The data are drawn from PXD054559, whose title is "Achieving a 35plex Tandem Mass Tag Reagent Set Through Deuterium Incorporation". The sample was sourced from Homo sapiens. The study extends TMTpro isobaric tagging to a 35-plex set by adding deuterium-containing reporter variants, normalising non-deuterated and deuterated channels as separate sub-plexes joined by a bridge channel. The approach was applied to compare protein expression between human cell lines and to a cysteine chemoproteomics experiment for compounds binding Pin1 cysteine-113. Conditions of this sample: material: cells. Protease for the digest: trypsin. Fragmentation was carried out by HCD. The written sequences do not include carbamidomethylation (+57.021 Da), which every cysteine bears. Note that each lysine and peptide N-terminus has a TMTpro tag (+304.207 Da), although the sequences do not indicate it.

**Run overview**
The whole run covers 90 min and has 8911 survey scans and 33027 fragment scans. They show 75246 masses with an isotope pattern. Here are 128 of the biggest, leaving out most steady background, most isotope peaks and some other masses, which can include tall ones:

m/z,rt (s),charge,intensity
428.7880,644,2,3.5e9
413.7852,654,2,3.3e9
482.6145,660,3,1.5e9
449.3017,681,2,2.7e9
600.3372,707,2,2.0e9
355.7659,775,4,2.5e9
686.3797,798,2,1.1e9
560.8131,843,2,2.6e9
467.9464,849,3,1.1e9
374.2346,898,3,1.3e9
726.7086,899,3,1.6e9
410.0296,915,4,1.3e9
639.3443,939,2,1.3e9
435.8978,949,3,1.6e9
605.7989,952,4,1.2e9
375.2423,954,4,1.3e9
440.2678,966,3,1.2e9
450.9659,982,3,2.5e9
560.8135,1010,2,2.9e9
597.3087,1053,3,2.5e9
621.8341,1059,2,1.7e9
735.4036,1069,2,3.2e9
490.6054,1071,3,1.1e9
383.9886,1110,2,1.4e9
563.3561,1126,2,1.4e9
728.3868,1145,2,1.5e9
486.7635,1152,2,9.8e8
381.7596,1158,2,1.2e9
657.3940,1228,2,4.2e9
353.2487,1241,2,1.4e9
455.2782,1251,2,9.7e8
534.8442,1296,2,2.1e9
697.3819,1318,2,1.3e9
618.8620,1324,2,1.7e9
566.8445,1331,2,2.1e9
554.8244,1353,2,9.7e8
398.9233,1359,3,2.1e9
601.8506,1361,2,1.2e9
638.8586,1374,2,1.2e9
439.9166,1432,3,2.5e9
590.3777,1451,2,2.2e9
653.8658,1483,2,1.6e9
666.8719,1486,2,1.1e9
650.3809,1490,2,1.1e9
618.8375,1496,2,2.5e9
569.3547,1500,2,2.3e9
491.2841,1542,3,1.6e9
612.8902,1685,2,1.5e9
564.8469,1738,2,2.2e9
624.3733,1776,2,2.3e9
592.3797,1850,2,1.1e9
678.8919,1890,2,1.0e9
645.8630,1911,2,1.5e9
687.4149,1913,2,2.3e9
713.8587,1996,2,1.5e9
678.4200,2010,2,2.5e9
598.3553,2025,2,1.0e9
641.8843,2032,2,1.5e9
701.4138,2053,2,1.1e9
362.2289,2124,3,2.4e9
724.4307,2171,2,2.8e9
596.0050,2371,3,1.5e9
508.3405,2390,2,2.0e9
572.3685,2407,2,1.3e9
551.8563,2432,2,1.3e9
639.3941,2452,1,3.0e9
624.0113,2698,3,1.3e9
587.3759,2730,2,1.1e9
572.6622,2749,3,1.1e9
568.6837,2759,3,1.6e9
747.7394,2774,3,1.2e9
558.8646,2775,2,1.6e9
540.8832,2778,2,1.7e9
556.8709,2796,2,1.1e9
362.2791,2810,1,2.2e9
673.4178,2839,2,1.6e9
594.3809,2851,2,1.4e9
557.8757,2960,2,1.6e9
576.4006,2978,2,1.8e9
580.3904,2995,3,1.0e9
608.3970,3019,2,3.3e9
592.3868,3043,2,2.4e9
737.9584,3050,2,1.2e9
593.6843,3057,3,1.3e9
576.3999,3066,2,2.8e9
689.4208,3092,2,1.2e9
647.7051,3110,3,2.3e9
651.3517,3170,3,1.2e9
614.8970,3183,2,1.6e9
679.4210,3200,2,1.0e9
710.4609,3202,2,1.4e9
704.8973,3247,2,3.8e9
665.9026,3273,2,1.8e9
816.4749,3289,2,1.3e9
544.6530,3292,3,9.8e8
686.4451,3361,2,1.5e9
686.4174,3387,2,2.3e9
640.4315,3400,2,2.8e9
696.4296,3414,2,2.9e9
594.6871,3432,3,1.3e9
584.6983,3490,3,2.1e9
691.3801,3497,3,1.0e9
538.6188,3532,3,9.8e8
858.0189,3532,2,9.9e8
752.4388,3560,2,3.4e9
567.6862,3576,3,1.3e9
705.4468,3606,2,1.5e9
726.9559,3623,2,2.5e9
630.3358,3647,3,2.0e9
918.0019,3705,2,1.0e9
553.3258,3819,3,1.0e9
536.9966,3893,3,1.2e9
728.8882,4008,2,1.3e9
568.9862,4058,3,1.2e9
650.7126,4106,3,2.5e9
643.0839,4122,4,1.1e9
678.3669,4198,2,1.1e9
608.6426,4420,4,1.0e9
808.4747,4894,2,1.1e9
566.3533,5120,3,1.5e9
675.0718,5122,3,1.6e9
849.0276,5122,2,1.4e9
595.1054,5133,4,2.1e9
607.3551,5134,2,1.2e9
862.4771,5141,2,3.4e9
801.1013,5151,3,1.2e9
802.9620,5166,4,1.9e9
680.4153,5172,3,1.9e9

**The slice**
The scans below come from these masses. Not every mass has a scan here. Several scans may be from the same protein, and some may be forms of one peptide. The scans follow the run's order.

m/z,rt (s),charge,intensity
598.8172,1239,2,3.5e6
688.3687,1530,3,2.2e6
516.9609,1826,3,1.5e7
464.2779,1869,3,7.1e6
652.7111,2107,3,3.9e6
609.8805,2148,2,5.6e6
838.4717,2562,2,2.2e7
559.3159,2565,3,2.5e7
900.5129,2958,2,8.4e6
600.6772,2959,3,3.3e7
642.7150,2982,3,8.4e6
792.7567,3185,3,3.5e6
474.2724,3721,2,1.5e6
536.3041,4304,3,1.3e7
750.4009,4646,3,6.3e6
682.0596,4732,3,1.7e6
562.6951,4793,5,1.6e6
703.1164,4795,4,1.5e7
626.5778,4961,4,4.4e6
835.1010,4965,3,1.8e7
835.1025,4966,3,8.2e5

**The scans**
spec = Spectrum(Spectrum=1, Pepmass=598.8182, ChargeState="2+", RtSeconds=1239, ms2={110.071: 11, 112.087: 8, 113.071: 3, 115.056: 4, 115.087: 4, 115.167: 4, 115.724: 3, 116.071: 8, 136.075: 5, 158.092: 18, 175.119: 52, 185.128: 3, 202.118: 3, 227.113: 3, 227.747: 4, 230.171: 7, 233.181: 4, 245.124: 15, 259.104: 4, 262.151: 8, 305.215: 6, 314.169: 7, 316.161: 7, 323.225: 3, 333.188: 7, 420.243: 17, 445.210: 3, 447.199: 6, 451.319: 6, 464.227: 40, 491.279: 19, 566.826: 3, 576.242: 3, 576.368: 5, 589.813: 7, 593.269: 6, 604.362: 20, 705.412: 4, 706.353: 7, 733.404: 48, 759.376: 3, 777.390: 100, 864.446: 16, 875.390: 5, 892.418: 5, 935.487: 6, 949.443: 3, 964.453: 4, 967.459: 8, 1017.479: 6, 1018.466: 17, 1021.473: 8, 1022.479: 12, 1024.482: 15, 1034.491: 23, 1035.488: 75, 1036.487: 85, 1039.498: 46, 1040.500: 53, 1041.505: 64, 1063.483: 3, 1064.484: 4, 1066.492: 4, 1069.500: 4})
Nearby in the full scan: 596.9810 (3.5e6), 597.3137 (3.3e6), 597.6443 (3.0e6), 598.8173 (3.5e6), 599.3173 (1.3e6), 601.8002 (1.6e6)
Shortlist:
1. DAIEMASR: 0.99
Source protein: Microtubule-actin cross-linking factor 1, isoforms 1/2/3/4/5 (MACF1, Q9UPN3)
Assignments: 175.119 = y1 +R, 262.151 = y2 +S, 333.188 = y3 +A, 464.227 = y4 +M, 593.269 = y5 +E, 706.353 = y6 +I, 777.390 = y7 +A, 420.243 = b1 +D, 491.279 = b2 +A, 604.362 = b3 +I, 733.404 = b4 +E, 864.446 = b5 +M, 935.487 = b6 +A, 158.092 = y1-NH3, 245.124 = y2-NH3, 316.161 = y3-NH3, 447.199 = y4-NH3, 576.242 = y5-NH3, 759.376 = y7-H2O, 576.368 = a3, 705.412 = a4, 589.813 = parent-H2O^2, 185.128 = int(AI), 314.169 = int(AIE), 445.210 = int(AIEM), 112.087 = imm R-NH3, 305.215 = intact tag

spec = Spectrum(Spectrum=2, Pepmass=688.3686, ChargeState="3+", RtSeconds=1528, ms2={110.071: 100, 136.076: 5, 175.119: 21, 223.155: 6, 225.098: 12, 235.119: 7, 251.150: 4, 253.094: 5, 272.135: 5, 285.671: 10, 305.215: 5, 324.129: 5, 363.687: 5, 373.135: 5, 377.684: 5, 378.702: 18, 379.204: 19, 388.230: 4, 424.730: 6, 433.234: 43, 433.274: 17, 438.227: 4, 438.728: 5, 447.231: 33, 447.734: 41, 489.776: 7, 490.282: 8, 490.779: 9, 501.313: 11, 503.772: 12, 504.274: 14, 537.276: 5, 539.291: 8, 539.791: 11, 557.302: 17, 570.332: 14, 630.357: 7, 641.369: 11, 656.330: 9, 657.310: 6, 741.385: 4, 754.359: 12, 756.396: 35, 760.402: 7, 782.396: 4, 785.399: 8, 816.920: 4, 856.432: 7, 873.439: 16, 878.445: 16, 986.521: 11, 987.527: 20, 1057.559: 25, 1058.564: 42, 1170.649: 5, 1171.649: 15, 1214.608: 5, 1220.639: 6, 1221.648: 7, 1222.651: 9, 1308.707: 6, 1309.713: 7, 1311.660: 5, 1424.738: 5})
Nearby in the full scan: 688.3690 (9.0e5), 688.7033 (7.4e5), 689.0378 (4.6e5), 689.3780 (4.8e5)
Shortlist:
1. QHADHLALNEEIVNR: 0.99
Source protein: a variant or close relative of Microtubule-actin cross-linking factor 1, isoforms 1/2/3/4/5 (MACF1, Q9UPN3)
Assignments: 175.119 = y1 +R, 388.230 = y3 +VN, 501.313 = y4 +I, 630.357 = y5 +E, 873.439 = y7 +NE, 986.521 = y8 +L, 1057.559 = y9 +A, 1170.649 = y10 +L, 433.274 = b1 +Q, 570.332 = b2 +H, 285.671 = b2^2, 641.369 = b3 +A, 756.396 = b4 +D, 378.702 = b4^2, 447.231 = b5^2 +H, 503.772 = b6^2 +L, 539.291 = b7^2 +A, 272.135 = y2-NH3, 741.385 = y6-H2O, 438.227 = b5-H2O^2, 223.155 = int(HL-CO), 225.098 = int(DH-CO), 251.150 = int(HL), 253.094 = int(DH), 324.129 = int(HAD), 373.135 = int(NEE), 110.071 = imm H, 305.215 = intact tag, 504.274 = b6^2 isotope

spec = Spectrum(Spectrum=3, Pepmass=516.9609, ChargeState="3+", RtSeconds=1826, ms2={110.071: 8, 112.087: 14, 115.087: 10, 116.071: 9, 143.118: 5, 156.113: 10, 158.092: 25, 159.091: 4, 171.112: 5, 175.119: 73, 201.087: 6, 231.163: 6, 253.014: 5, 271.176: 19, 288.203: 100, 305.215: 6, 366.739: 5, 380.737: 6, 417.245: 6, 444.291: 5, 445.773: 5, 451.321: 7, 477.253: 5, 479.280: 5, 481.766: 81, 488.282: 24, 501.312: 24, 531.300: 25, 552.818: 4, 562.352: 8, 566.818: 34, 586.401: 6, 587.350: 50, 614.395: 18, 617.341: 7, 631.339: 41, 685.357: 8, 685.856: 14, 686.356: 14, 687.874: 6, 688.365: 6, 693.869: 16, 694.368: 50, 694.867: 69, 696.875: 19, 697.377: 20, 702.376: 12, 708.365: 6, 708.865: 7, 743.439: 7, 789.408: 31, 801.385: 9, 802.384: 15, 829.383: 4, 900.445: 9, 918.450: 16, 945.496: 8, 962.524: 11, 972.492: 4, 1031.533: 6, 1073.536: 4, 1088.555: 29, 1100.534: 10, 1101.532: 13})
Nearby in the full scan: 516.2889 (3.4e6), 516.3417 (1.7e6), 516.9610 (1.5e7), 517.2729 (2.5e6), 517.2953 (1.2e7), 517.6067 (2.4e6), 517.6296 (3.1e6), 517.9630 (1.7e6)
Shortlist:
1. RGLESDVAELR: 0.99
Source protein: Lamin-B2 (LMNB2, Q03252)
Assignments: 175.119 = y1 +R, 288.203 = y2 +L, 417.245 = y3 +E, 488.282 = y4 +A, 587.350 = y5 +V, 702.376 = y6 +D, 789.408 = y7 +S, 918.450 = y8 +E, 1031.533 = y9 +L, 1088.555 = y10 +G, 231.163 = b1^2 +R, 380.737 = b4^2 +GLE, 962.524 = b6 +SD, 481.766 = b6^2, 531.300 = b7^2 +V, 566.818 = b8^2 +A, 631.339 = b9^2 +E, 687.874 = b10^2 +L, 158.092 = y1-NH3, 271.176 = y2-NH3, 685.357 = y6-NH3, 900.445 = y8-H2O, 501.312 = b2-NH3, 614.395 = b3-NH3, 743.439 = b4-NH3, 945.496 = b6-NH3, 143.118 = int(GL-CO), 171.112 = int(GL), 201.087 = int(AE), 112.087 = imm R-NH3, 305.215 = intact tag

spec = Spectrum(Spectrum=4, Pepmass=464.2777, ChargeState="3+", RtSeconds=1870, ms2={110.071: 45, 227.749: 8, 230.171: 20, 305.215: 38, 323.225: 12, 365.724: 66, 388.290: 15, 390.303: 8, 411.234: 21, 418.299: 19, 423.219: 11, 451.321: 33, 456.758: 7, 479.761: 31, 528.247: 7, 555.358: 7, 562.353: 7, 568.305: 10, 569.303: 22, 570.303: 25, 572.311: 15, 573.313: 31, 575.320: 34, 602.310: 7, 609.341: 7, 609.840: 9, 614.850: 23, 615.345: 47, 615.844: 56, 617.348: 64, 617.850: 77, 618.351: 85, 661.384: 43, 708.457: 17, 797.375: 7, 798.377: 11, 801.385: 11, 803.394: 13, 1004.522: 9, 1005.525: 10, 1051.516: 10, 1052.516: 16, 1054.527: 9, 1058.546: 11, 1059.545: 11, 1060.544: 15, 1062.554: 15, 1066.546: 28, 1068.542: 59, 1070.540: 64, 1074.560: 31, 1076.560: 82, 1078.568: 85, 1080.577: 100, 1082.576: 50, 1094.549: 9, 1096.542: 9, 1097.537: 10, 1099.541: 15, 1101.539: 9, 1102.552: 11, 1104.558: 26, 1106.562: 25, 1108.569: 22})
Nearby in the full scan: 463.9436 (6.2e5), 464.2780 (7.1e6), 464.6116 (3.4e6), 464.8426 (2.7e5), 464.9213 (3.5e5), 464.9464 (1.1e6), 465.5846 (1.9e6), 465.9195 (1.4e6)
Shortlist:
1. LQDELVTLR: 0.60
Source protein: Microtubule-actin cross-linking factor 1, isoforms 1/2/3/4/5 (MACF1, Q9UPN3), if the peptide is right
Assignments: 365.724 = y6^2, 418.299 = b1 +L, 661.384 = b3 +QD, 390.303 = a1, 305.215 = intact tag

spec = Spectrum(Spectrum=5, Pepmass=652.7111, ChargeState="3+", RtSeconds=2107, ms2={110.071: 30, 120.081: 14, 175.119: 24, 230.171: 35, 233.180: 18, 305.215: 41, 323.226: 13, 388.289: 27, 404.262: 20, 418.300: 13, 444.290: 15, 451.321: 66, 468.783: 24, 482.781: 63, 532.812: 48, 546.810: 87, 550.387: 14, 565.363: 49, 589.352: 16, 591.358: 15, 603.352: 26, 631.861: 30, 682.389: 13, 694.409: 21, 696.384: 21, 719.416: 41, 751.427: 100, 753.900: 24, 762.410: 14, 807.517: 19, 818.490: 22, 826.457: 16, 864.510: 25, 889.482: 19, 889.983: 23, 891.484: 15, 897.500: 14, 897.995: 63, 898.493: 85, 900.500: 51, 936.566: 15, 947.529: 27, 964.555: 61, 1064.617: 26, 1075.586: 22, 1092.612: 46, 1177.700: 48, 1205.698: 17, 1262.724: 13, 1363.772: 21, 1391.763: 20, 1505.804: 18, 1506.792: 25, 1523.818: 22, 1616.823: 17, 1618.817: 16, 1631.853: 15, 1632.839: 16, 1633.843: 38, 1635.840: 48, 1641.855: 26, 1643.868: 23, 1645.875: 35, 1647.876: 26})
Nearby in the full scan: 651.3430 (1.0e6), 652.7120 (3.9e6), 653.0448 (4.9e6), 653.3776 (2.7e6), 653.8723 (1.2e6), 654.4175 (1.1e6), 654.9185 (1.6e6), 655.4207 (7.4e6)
Shortlist:
1. RFQVEQIGENK: 0.99
Source protein: Microtubule-actin cross-linking factor 1, isoforms 1/2/3/4/5 (MACF1, Q9UPN3)
Assignments: 451.321 = y1 +K, 565.363 = y2 +N, 694.409 = y3 +E, 751.427 = y4 +G, 864.510 = y5 +I, 964.555 = b5, 482.781 = b5^2, 1092.612 = b6 +Q, 546.810 = b6^2, 1205.698 = b7 +I, 603.352 = b7^2, 1262.724 = b8 +G, 631.861 = b8^2, 1391.763 = b9 +E, 696.384 = b9^2, 1505.804 = b10 +N, 591.358 = b2-NH3, 719.416 = b3-NH3, 818.490 = b4-NH3, 947.529 = b5-NH3, 1075.586 = b6-NH3, 936.566 = a5, 1064.617 = a6, 1177.700 = a7, 1363.772 = a9, 120.081 = imm F, 305.215 = intact tag

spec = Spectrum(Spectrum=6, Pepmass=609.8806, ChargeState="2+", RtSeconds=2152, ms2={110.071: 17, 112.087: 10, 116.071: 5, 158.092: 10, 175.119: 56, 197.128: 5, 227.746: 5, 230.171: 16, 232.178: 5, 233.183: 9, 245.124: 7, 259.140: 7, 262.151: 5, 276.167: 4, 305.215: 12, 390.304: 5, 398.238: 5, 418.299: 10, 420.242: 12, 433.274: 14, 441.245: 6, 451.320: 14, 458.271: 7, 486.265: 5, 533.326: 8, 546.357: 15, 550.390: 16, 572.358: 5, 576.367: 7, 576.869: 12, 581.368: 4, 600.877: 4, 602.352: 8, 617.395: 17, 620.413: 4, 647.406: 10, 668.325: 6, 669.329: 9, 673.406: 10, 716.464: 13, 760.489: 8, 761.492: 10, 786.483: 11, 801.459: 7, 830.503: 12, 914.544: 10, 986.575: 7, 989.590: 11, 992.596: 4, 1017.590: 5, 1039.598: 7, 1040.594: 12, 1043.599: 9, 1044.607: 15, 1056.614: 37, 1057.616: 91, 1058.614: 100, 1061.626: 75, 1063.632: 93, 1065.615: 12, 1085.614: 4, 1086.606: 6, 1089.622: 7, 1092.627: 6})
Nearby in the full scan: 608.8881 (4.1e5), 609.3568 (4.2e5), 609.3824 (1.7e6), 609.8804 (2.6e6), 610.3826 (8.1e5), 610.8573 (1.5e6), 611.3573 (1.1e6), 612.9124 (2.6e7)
Shortlist:
1. QLAVNLTR: 0.95
Source protein: Methyltransferase-like protein 25B (METTL25B, Q96FB5)
Assignments: 175.119 = y1 +R, 276.167 = y2 +T, 602.352 = y5 +VNL, 673.406 = y6 +A, 786.483 = y7 +L, 433.274 = b1 +Q, 546.357 = b2 +L, 617.395 = b3 +A, 716.464 = b4 +V, 830.503 = b5 +N, 158.092 = y1-NH3, 259.140 = y2-NH3, 486.265 = y4-NH3, 600.877 = parent-H2O^2, 112.087 = imm R-NH3, 305.215 = intact tag

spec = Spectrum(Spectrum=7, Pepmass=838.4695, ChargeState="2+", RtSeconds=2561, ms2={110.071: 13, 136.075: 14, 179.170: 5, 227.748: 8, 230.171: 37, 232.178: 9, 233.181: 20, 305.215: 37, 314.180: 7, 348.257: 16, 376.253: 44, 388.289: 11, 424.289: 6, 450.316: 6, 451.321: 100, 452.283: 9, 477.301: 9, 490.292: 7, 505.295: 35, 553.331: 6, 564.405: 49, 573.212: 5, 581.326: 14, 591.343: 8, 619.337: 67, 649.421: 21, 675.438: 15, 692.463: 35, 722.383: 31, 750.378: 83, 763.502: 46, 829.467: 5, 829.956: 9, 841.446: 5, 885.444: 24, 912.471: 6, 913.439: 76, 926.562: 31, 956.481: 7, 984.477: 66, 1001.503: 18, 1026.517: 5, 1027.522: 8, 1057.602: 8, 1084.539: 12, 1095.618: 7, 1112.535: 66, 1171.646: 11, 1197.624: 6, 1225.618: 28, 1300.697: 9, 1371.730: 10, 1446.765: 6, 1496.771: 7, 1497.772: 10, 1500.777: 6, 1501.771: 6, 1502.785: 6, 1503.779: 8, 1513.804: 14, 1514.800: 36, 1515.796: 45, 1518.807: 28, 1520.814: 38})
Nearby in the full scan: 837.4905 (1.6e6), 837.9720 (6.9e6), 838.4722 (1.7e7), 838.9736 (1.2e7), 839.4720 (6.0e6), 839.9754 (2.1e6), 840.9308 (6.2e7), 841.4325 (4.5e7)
Shortlist:
1. AENMYAQIK: 0.99
Source protein: Microtubule-actin cross-linking factor 1, isoforms 1/2/3/4/5 (MACF1, Q9UPN3)
Assignments: 451.321 = y1 +K, 564.405 = y2 +I, 692.463 = y3 +Q, 763.502 = y4 +A, 926.562 = y5 +Y, 1057.602 = y6 +M, 1171.646 = y7 +N, 1300.697 = y8 +E, 376.253 = b1 +A, 505.295 = b2 +E, 619.337 = b3 +N, 750.378 = b4 +M, 913.439 = b5 +Y, 984.477 = b6 +A, 1112.535 = b7 +Q, 1225.618 = b8 +I, 675.438 = y3-NH3, 348.257 = a1, 477.301 = a2, 591.343 = a3, 722.383 = a4, 885.444 = a5, 956.481 = a6, 1084.539 = a7, 1197.624 = a8, 829.467 = parent-H2O^2, 829.956 = parent-NH3^2, 136.075 = imm Y, 305.215 = intact tag

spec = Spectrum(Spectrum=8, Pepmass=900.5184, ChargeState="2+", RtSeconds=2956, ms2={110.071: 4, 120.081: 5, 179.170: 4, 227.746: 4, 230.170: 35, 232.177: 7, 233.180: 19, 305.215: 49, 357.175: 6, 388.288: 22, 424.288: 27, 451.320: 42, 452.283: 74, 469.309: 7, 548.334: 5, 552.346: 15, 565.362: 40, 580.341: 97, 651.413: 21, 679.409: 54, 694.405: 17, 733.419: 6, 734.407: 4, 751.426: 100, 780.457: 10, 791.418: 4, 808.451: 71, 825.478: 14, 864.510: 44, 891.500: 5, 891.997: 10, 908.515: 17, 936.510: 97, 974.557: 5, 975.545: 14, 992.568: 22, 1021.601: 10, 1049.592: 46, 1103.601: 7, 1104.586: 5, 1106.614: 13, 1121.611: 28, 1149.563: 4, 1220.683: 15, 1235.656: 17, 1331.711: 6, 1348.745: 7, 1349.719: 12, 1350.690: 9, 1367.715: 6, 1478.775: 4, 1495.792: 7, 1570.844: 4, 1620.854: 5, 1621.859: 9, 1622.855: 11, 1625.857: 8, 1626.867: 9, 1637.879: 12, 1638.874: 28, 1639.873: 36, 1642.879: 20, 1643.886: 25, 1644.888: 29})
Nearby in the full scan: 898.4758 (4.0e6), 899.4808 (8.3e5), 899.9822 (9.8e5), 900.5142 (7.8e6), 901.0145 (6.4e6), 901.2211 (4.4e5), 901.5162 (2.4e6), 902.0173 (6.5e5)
Against scan 5, this peptide measures about 156.09 Da lighter. Shared peaks include that scan's y1, y2, y3, y4 and y5. Moved by the same mass: scan 5's b5 to 808.451 (b4 here), b6 to 936.510 (b5 here), b7 to 1049.592 (b6 here), b8 to 1106.614 (b7 here), b9 to 1235.656 (b8 here).
Shortlist:
1. FQVEQIGENK: 0.90
Source protein: Microtubule-actin cross-linking factor 1, isoforms 1/2/3/4/5 (MACF1, Q9UPN3)
Assignments: 451.320 = y1 +K, 565.362 = y2 +N, 694.405 = y3 +E, 751.426 = y4 +G, 864.510 = y5 +I, 992.568 = y6 +Q, 1121.611 = y7 +E, 1220.683 = y8 +V, 1348.745 = y9 +Q, 452.283 = b1 +F, 580.341 = b2 +Q, 679.409 = b3 +V, 808.451 = b4 +E, 936.510 = b5 +Q, 1049.592 = b6 +I, 1106.614 = b7 +G, 1235.656 = b8 +E, 548.334 = y2-NH3, 733.419 = y4-H2O, 734.407 = y4-NH3, 974.557 = y6-H2O, 975.545 = y6-NH3, 1103.601 = y7-H2O, 1104.586 = y7-NH3, 791.418 = b4-NH3, 424.288 = a1, 552.346 = a2, 651.413 = a3, 780.457 = a4, 908.515 = a5, 1021.601 = a6, 891.500 = parent-H2O^2, 891.997 = parent-NH3^2, 357.175 = int(QVE), 120.081 = imm F, 305.215 = intact tag

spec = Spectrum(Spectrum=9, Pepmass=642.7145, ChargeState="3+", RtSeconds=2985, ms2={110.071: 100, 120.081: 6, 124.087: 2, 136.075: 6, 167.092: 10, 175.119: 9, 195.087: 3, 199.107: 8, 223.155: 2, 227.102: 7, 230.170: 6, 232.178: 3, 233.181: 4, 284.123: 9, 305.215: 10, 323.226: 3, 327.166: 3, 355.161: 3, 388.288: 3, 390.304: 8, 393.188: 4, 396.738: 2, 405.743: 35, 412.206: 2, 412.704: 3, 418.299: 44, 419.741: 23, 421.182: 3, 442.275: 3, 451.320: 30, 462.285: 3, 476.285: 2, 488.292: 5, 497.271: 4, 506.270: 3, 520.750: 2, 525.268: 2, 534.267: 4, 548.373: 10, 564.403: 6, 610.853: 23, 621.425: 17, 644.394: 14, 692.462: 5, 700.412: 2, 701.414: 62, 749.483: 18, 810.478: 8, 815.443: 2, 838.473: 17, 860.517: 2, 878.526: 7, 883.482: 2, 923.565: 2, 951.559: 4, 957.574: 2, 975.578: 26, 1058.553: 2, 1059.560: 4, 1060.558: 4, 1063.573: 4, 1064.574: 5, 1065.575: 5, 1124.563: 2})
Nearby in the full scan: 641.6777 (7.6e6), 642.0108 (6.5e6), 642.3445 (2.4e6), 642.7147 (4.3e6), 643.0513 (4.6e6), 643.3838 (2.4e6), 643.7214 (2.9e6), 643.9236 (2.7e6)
Shortlist:
1. LPEGHLPEGAGLK: 0.99
Source protein: Protein AHNAK2 (AHNAK2, Q8IVF2)
Assignments: 451.320 = y1 +K, 564.403 = y2 +L, 621.425 = y3 +G, 692.462 = y4 +A, 749.483 = y5 +G, 878.526 = y6 +E, 975.578 = y7 +P, 488.292 = y7^2, 418.299 = b1 +L, 644.394 = b3 +PE, 701.414 = b4 +G, 838.473 = b5 +H, 419.741 = b5^2, 951.559 = b6 +L, 476.285 = b6^2, 860.517 = y6-H2O, 957.574 = y7-H2O, 390.304 = a1, 810.478 = a5, 923.565 = a6, 167.092 = int(GH-CO), 195.087 = int(GH), 199.107 = int(PE-CO), 227.102 = int(PE), 284.123 = int(PEG), 355.161 = int(PEGA), 421.182 = int(PEGH), 525.268 = int(PEGAGL), 534.267 = int(PEGHL), 110.071 = imm H, 305.215 = intact tag

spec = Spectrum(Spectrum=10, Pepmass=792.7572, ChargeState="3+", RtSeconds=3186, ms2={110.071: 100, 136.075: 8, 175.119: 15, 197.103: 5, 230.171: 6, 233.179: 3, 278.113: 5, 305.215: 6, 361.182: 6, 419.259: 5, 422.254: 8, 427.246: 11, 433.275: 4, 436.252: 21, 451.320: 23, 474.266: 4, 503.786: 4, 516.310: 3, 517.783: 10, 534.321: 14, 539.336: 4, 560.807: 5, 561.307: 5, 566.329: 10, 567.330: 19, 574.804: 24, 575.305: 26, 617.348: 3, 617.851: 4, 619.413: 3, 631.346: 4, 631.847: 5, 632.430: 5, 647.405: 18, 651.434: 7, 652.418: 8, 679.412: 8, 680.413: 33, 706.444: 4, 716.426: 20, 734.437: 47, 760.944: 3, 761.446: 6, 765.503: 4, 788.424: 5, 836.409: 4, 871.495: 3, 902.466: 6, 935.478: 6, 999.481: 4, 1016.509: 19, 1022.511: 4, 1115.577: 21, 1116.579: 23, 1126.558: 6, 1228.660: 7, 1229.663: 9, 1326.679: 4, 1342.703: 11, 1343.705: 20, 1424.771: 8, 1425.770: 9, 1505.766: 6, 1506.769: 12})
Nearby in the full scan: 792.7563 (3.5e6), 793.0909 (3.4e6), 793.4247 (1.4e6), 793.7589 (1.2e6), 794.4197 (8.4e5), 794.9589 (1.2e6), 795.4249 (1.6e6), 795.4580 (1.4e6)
Shortlist:
1. GATLSHYNIVNNSNILGER: 0.99
Source protein: Medium-chain acyl-CoA ligase ACSF2, mitochondrial (ACSF2, Q96CM8)
Assignments: 175.119 = y1 +R, 361.182 = y3 +GE, 474.266 = y4 +L, 788.424 = y7 +SNI, 902.466 = y8 +N, 1016.509 = y9 +N, 1115.577 = y10 +V, 1228.660 = y11 +I, 1342.703 = y12 +N, 1505.766 = y13 +Y, 433.275 = b2 +GA, 534.321 = b3 +T, 647.405 = b4 +L, 734.437 = b5 +S, 871.495 = b6 +H, 436.252 = b6^2, 517.783 = b7^2 +Y, 574.804 = b8^2 +N, 631.346 = b9^2 +I, 999.481 = y9-NH3, 516.310 = b3-H2O, 716.426 = b5-H2O, 427.246 = b6-H2O^2, 619.413 = a4, 706.444 = a5, 278.113 = int(YN), 110.071 = imm H, 136.075 = imm Y, 305.215 = intact tag, 575.305 = b8^2 isotope, 631.847 = b9^2 isotope, 1116.579 = y10 isotope, 1229.663 = y11 isotope

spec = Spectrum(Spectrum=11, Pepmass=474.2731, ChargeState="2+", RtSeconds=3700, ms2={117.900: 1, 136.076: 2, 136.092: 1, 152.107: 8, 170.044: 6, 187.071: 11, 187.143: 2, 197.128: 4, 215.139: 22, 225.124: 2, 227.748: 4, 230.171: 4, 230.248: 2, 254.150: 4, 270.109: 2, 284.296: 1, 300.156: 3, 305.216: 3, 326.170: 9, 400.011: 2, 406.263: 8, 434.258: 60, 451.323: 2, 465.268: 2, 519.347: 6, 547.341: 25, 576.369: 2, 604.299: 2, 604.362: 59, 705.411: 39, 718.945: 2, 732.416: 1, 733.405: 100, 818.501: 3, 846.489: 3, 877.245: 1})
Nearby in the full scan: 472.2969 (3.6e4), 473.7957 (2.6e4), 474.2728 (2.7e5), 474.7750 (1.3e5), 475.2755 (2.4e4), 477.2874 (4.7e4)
Shortlist: no confident match

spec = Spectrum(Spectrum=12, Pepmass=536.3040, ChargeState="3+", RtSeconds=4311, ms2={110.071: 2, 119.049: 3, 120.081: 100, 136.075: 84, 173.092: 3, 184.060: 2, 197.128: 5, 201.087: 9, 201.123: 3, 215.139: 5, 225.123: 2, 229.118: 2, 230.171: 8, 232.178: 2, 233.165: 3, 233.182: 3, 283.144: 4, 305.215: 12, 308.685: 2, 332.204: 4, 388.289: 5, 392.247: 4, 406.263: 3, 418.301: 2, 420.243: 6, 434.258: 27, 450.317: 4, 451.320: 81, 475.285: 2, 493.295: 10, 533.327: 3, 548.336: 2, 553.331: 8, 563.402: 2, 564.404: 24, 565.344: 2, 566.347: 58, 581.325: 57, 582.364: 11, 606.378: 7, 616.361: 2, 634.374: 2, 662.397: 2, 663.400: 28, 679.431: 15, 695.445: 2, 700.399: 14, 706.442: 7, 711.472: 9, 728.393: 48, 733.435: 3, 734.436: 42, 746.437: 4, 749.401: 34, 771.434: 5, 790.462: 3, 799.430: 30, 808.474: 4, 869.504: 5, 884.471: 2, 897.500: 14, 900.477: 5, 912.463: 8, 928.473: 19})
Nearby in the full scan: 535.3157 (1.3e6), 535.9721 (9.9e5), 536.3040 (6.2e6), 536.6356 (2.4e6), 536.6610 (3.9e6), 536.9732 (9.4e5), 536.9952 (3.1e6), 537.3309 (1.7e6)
Shortlist:
1. EFFAELDK: 0.99
Source protein: AF4/FMR2 family member 4 (AFF4, Q9UHB7)
Assignments: 451.320 = y1 +K, 566.347 = y2 +D, 679.431 = y3 +L, 808.474 = y4 +E, 434.258 = b1 +E, 581.325 = b2 +F, 728.393 = b3 +F, 799.430 = b4 +A, 928.473 = b5 +E, 548.336 = y2-H2O, 790.462 = y4-H2O, 406.263 = a1, 553.331 = a2, 700.399 = a3, 771.434 = a4, 900.477 = a5, 173.092 = int(AE-CO), 201.087 = int(AE), 201.123 = int(LD-CO), 229.118 = int(LD), 120.081 = imm F, 305.215 = intact tag

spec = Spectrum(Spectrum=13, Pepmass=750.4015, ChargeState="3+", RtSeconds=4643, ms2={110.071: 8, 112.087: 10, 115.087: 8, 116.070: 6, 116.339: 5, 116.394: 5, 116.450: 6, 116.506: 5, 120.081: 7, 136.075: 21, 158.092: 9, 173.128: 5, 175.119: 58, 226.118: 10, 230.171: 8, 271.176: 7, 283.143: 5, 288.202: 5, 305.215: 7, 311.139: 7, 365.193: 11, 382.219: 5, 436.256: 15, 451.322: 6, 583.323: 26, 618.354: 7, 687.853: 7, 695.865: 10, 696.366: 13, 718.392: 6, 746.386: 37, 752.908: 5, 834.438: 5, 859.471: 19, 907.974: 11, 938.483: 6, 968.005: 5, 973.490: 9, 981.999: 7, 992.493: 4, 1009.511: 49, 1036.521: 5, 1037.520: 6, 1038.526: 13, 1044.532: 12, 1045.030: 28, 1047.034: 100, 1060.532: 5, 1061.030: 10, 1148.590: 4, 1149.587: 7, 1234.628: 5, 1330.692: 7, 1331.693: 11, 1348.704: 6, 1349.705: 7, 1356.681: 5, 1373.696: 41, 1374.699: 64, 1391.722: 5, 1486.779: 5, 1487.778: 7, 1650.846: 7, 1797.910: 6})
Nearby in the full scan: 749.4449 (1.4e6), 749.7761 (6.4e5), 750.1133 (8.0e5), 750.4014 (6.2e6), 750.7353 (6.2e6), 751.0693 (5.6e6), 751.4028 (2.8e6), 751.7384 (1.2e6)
Shortlist:
1. MFYIPQRPYMSVGSLR: 0.99
Source protein: ATP-binding cassette sub-family D member 1 (ABCD1, P33897)
Assignments: 175.119 = y1 +R, 288.202 = y2 +L, 618.354 = y6, 1009.511 = y9 +PYM, 695.865 = y12^2 +PQR, 436.256 = b1 +M, 583.323 = b2 +F, 746.386 = b3 +Y, 859.471 = b4 +I, 158.092 = y1-NH3, 271.176 = y2-NH3, 992.493 = y9-NH3, 1148.590 = y10-NH3, 1373.696 = y12-NH3, 1486.779 = y13-NH3, 718.392 = a3, 382.219 = int(PQR), 112.087 = imm R-NH3, 120.081 = imm F, 136.075 = imm Y, 305.215 = intact tag, 696.366 = y12^2 isotope, 1374.699 = y12-NH3 isotope, 1487.778 = y13-NH3 isotope

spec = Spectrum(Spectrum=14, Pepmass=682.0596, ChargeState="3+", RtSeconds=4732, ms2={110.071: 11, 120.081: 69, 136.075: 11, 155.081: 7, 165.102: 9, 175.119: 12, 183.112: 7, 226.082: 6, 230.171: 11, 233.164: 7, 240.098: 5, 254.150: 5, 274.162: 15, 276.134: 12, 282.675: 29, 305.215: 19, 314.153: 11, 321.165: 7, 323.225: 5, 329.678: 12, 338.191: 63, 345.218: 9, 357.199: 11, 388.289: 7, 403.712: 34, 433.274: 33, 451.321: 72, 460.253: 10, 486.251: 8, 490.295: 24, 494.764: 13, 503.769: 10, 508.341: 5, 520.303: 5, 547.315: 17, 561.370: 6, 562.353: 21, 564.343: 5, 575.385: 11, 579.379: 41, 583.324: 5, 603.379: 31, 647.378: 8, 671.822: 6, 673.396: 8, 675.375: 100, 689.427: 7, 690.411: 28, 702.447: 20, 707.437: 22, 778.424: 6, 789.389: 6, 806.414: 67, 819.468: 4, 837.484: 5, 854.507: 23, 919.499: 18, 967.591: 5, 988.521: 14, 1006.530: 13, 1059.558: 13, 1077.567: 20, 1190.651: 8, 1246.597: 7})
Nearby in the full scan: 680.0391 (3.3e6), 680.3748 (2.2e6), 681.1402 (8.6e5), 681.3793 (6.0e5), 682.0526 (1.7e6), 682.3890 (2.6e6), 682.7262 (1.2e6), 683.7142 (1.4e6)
Shortlist:
1. QNQMLSALFQQK: 0.90
Source protein: Nck-associated protein 5-like (NCKAP5L, Q9HCH0)
Assignments: 451.321 = y1 +K, 579.379 = y2 +Q, 707.437 = y3 +Q, 854.507 = y4 +F, 967.591 = y5 +L, 433.274 = b1 +Q, 547.315 = b2 +N, 675.375 = b3 +Q, 806.414 = b4 +M, 919.499 = b5 +L, 1006.530 = b6 +S, 1077.567 = b7 +A, 1190.651 = b8 +L, 561.370 = y2-H2O, 562.353 = y2-NH3, 689.427 = y3-H2O, 690.411 = y3-NH3, 837.484 = y4-NH3, 789.389 = b4-NH3, 988.521 = b6-H2O, 1059.558 = b7-H2O, 647.378 = a3, 778.424 = a4, 276.134 = int(FQ), 460.253 = int(ALFQ), 120.081 = imm F, 305.215 = intact tag

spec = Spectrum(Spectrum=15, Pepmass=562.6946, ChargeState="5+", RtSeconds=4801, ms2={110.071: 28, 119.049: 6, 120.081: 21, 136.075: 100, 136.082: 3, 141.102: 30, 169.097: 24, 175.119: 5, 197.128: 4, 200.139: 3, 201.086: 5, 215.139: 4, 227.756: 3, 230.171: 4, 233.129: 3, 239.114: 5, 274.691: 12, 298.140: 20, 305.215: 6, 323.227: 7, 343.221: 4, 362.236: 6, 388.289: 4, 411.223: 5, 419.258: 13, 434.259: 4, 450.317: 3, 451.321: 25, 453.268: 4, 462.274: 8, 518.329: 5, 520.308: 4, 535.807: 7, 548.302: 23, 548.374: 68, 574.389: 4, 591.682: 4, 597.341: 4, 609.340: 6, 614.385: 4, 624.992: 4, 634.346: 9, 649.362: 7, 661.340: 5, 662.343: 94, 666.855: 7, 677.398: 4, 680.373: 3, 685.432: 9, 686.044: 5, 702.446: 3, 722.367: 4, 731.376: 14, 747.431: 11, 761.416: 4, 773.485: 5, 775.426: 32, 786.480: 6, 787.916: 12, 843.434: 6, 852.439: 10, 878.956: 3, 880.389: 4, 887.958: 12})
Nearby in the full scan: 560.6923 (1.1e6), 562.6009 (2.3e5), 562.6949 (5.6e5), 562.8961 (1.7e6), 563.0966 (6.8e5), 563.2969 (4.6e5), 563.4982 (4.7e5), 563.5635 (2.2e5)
Shortlist:
1. GGENIYPAELEDFFHTHPK: 0.99
Source protein: Medium-chain acyl-CoA ligase ACSF2, mitochondrial (ACSF2, Q96CM8)
Assignments: 451.321 = y1 +K, 548.374 = y2 +P, 274.691 = y2^2, 685.432 = y3 +H, 343.221 = y3^2, 786.480 = y4 +T, 462.274 = y5^2 +H, 535.807 = y6^2 +F, 609.340 = y7^2 +F, 666.855 = y8^2 +D, 731.376 = y9^2 +E, 787.916 = y10^2 +L, 852.439 = y11^2 +E, 887.958 = y12^2 +A, 362.236 = b1 +G, 419.258 = b2 +G, 548.302 = b3 +E, 662.343 = b4 +N, 775.426 = b5 +I, 453.268 = y5-H2O^2, 722.367 = y9-H2O^2, 843.434 = y11-H2O^2, 878.956 = y12-H2O^2, 520.308 = a3, 634.346 = a4, 747.431 = a5, 141.102 = int(PA-CO), 169.097 = int(PA), 201.086 = int(AE), 239.114 = int(HT), 298.140 = int(PAE), 411.223 = int(PAEL), 110.071 = imm H, 120.081 = imm F, 136.075 = imm Y, 305.215 = intact tag

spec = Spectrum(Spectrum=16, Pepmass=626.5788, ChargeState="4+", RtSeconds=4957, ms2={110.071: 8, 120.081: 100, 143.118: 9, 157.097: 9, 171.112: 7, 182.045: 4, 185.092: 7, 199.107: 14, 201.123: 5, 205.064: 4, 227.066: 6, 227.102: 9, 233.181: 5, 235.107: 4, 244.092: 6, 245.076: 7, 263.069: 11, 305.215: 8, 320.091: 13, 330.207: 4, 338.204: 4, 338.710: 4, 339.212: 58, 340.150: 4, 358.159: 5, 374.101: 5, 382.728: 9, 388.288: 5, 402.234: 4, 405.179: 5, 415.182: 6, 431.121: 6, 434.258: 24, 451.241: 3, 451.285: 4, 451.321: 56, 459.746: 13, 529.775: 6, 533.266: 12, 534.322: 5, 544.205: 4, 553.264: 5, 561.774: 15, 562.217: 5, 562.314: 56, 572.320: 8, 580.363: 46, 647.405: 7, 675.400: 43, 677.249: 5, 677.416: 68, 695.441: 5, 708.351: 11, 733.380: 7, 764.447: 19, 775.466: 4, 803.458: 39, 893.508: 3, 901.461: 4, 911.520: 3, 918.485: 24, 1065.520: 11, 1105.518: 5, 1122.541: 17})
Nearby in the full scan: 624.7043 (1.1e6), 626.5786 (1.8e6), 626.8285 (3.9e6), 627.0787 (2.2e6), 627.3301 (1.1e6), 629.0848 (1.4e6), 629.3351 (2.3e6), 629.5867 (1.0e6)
Shortlist:
1. EQLQDM[Oxidation]GLEDLFSPEK: 0.99
Source protein: Antithrombin-III (SERPINC1, P41361, Bos taurus), a common contaminant
Assignments: 451.321 = y1 +K, 580.363 = y2 +E, 677.416 = y3 +P, 339.212 = y3^2, 764.447 = y4 +S, 382.728 = y4^2, 911.520 = y5 +F, 434.258 = b1 +E, 562.314 = b2 +Q, 675.400 = b3 +L, 803.458 = b4 +Q, 918.485 = b5 +D, 1065.520 = b6 +M[Oxidation], 1122.541 = b7 +G, 330.207 = y3-H2O^2, 893.508 = y5-H2O, 901.461 = b5-NH3, 1105.518 = b7-NH3, 534.322 = a2, 647.405 = a3, 775.466 = a4, 143.118 = int(GL-CO), 157.097 = int(SP-CO), 171.112 = int(GL), 185.092 = int(SP), 199.107 = int(PE-CO), 205.064 = int(M[Oxidation]G), 227.066 = int(ED-H2O), 227.102 = int(PE), 235.107 = int(FS), 244.092 = int(QD), 245.076 = int(ED), 263.069 = int(DM[Oxidation]), 320.091 = int(DM[Oxidation]G), 340.150 = int(LED-H2O), 358.159 = int(LED), 415.182 = int(GLED), 120.081 = imm F, 305.215 = intact tag

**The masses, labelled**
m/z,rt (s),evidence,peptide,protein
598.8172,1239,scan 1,DAIEMASR,MACF1
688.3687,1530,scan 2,QHADHLALNEEIVNR,a variant or close relative of MACF1
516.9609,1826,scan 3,RGLESDVAELR,LMNB2
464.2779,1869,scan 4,LQDELVTLR (uncertain),"MACF1, if the peptide is right"
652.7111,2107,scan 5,RFQVEQIGENK,MACF1
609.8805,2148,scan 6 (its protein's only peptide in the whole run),QLAVNLTR,METTL25B (rests on one peptide)
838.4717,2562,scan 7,AENMYAQIK,MACF1
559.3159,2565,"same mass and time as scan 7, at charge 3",AENMYAQIK,MACF1
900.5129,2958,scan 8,FQVEQIGENK,MACF1
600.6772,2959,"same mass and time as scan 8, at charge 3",FQVEQIGENK,MACF1
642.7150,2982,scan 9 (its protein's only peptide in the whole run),LPEGHLPEGAGLK,AHNAK2 (rests on one peptide)
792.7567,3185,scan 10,GATLSHYNIVNNSNILGER,ACSF2
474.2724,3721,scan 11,not assigned,-
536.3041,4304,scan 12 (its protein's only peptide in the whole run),EFFAELDK,AFF4 (rests on one peptide)
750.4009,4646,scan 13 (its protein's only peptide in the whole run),MFYIPQRPYMSVGSLR,ABCD1 (rests on one peptide)
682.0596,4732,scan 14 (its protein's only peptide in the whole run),QNQMLSALFQQK,NCKAP5L (rests on one peptide)
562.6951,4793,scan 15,GGENIYPAELEDFFHTHPK,ACSF2
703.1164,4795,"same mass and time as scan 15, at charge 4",GGENIYPAELEDFFHTHPK,ACSF2
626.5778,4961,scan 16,EQLQDM[Oxidation]GLEDLFSPEK,"SERPINC1 of Bos taurus, a contaminant"
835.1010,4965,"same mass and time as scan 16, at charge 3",EQLQDM[Oxidation]GLEDLFSPEK,"SERPINC1 of Bos taurus, a contaminant"
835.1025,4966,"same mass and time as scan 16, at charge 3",EQLQDM[Oxidation]GLEDLFSPEK,"SERPINC1 of Bos taurus, a contaminant"

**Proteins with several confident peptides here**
- Scans 1, 2, 5, 7 and 8: 5 peptides of Microtubule-actin cross-linking factor 1, isoforms 1/2/3/4/5 (MACF1, Q9UPN3) or of its close relatives. Scan 4 may belong here too.
- Scans 10 and 15: 2 peptides of Medium-chain acyl-CoA ligase ACSF2, mitochondrial (ACSF2, Q96CM8). These scans cover residues 272-290 and 516-534 of its 615 residues.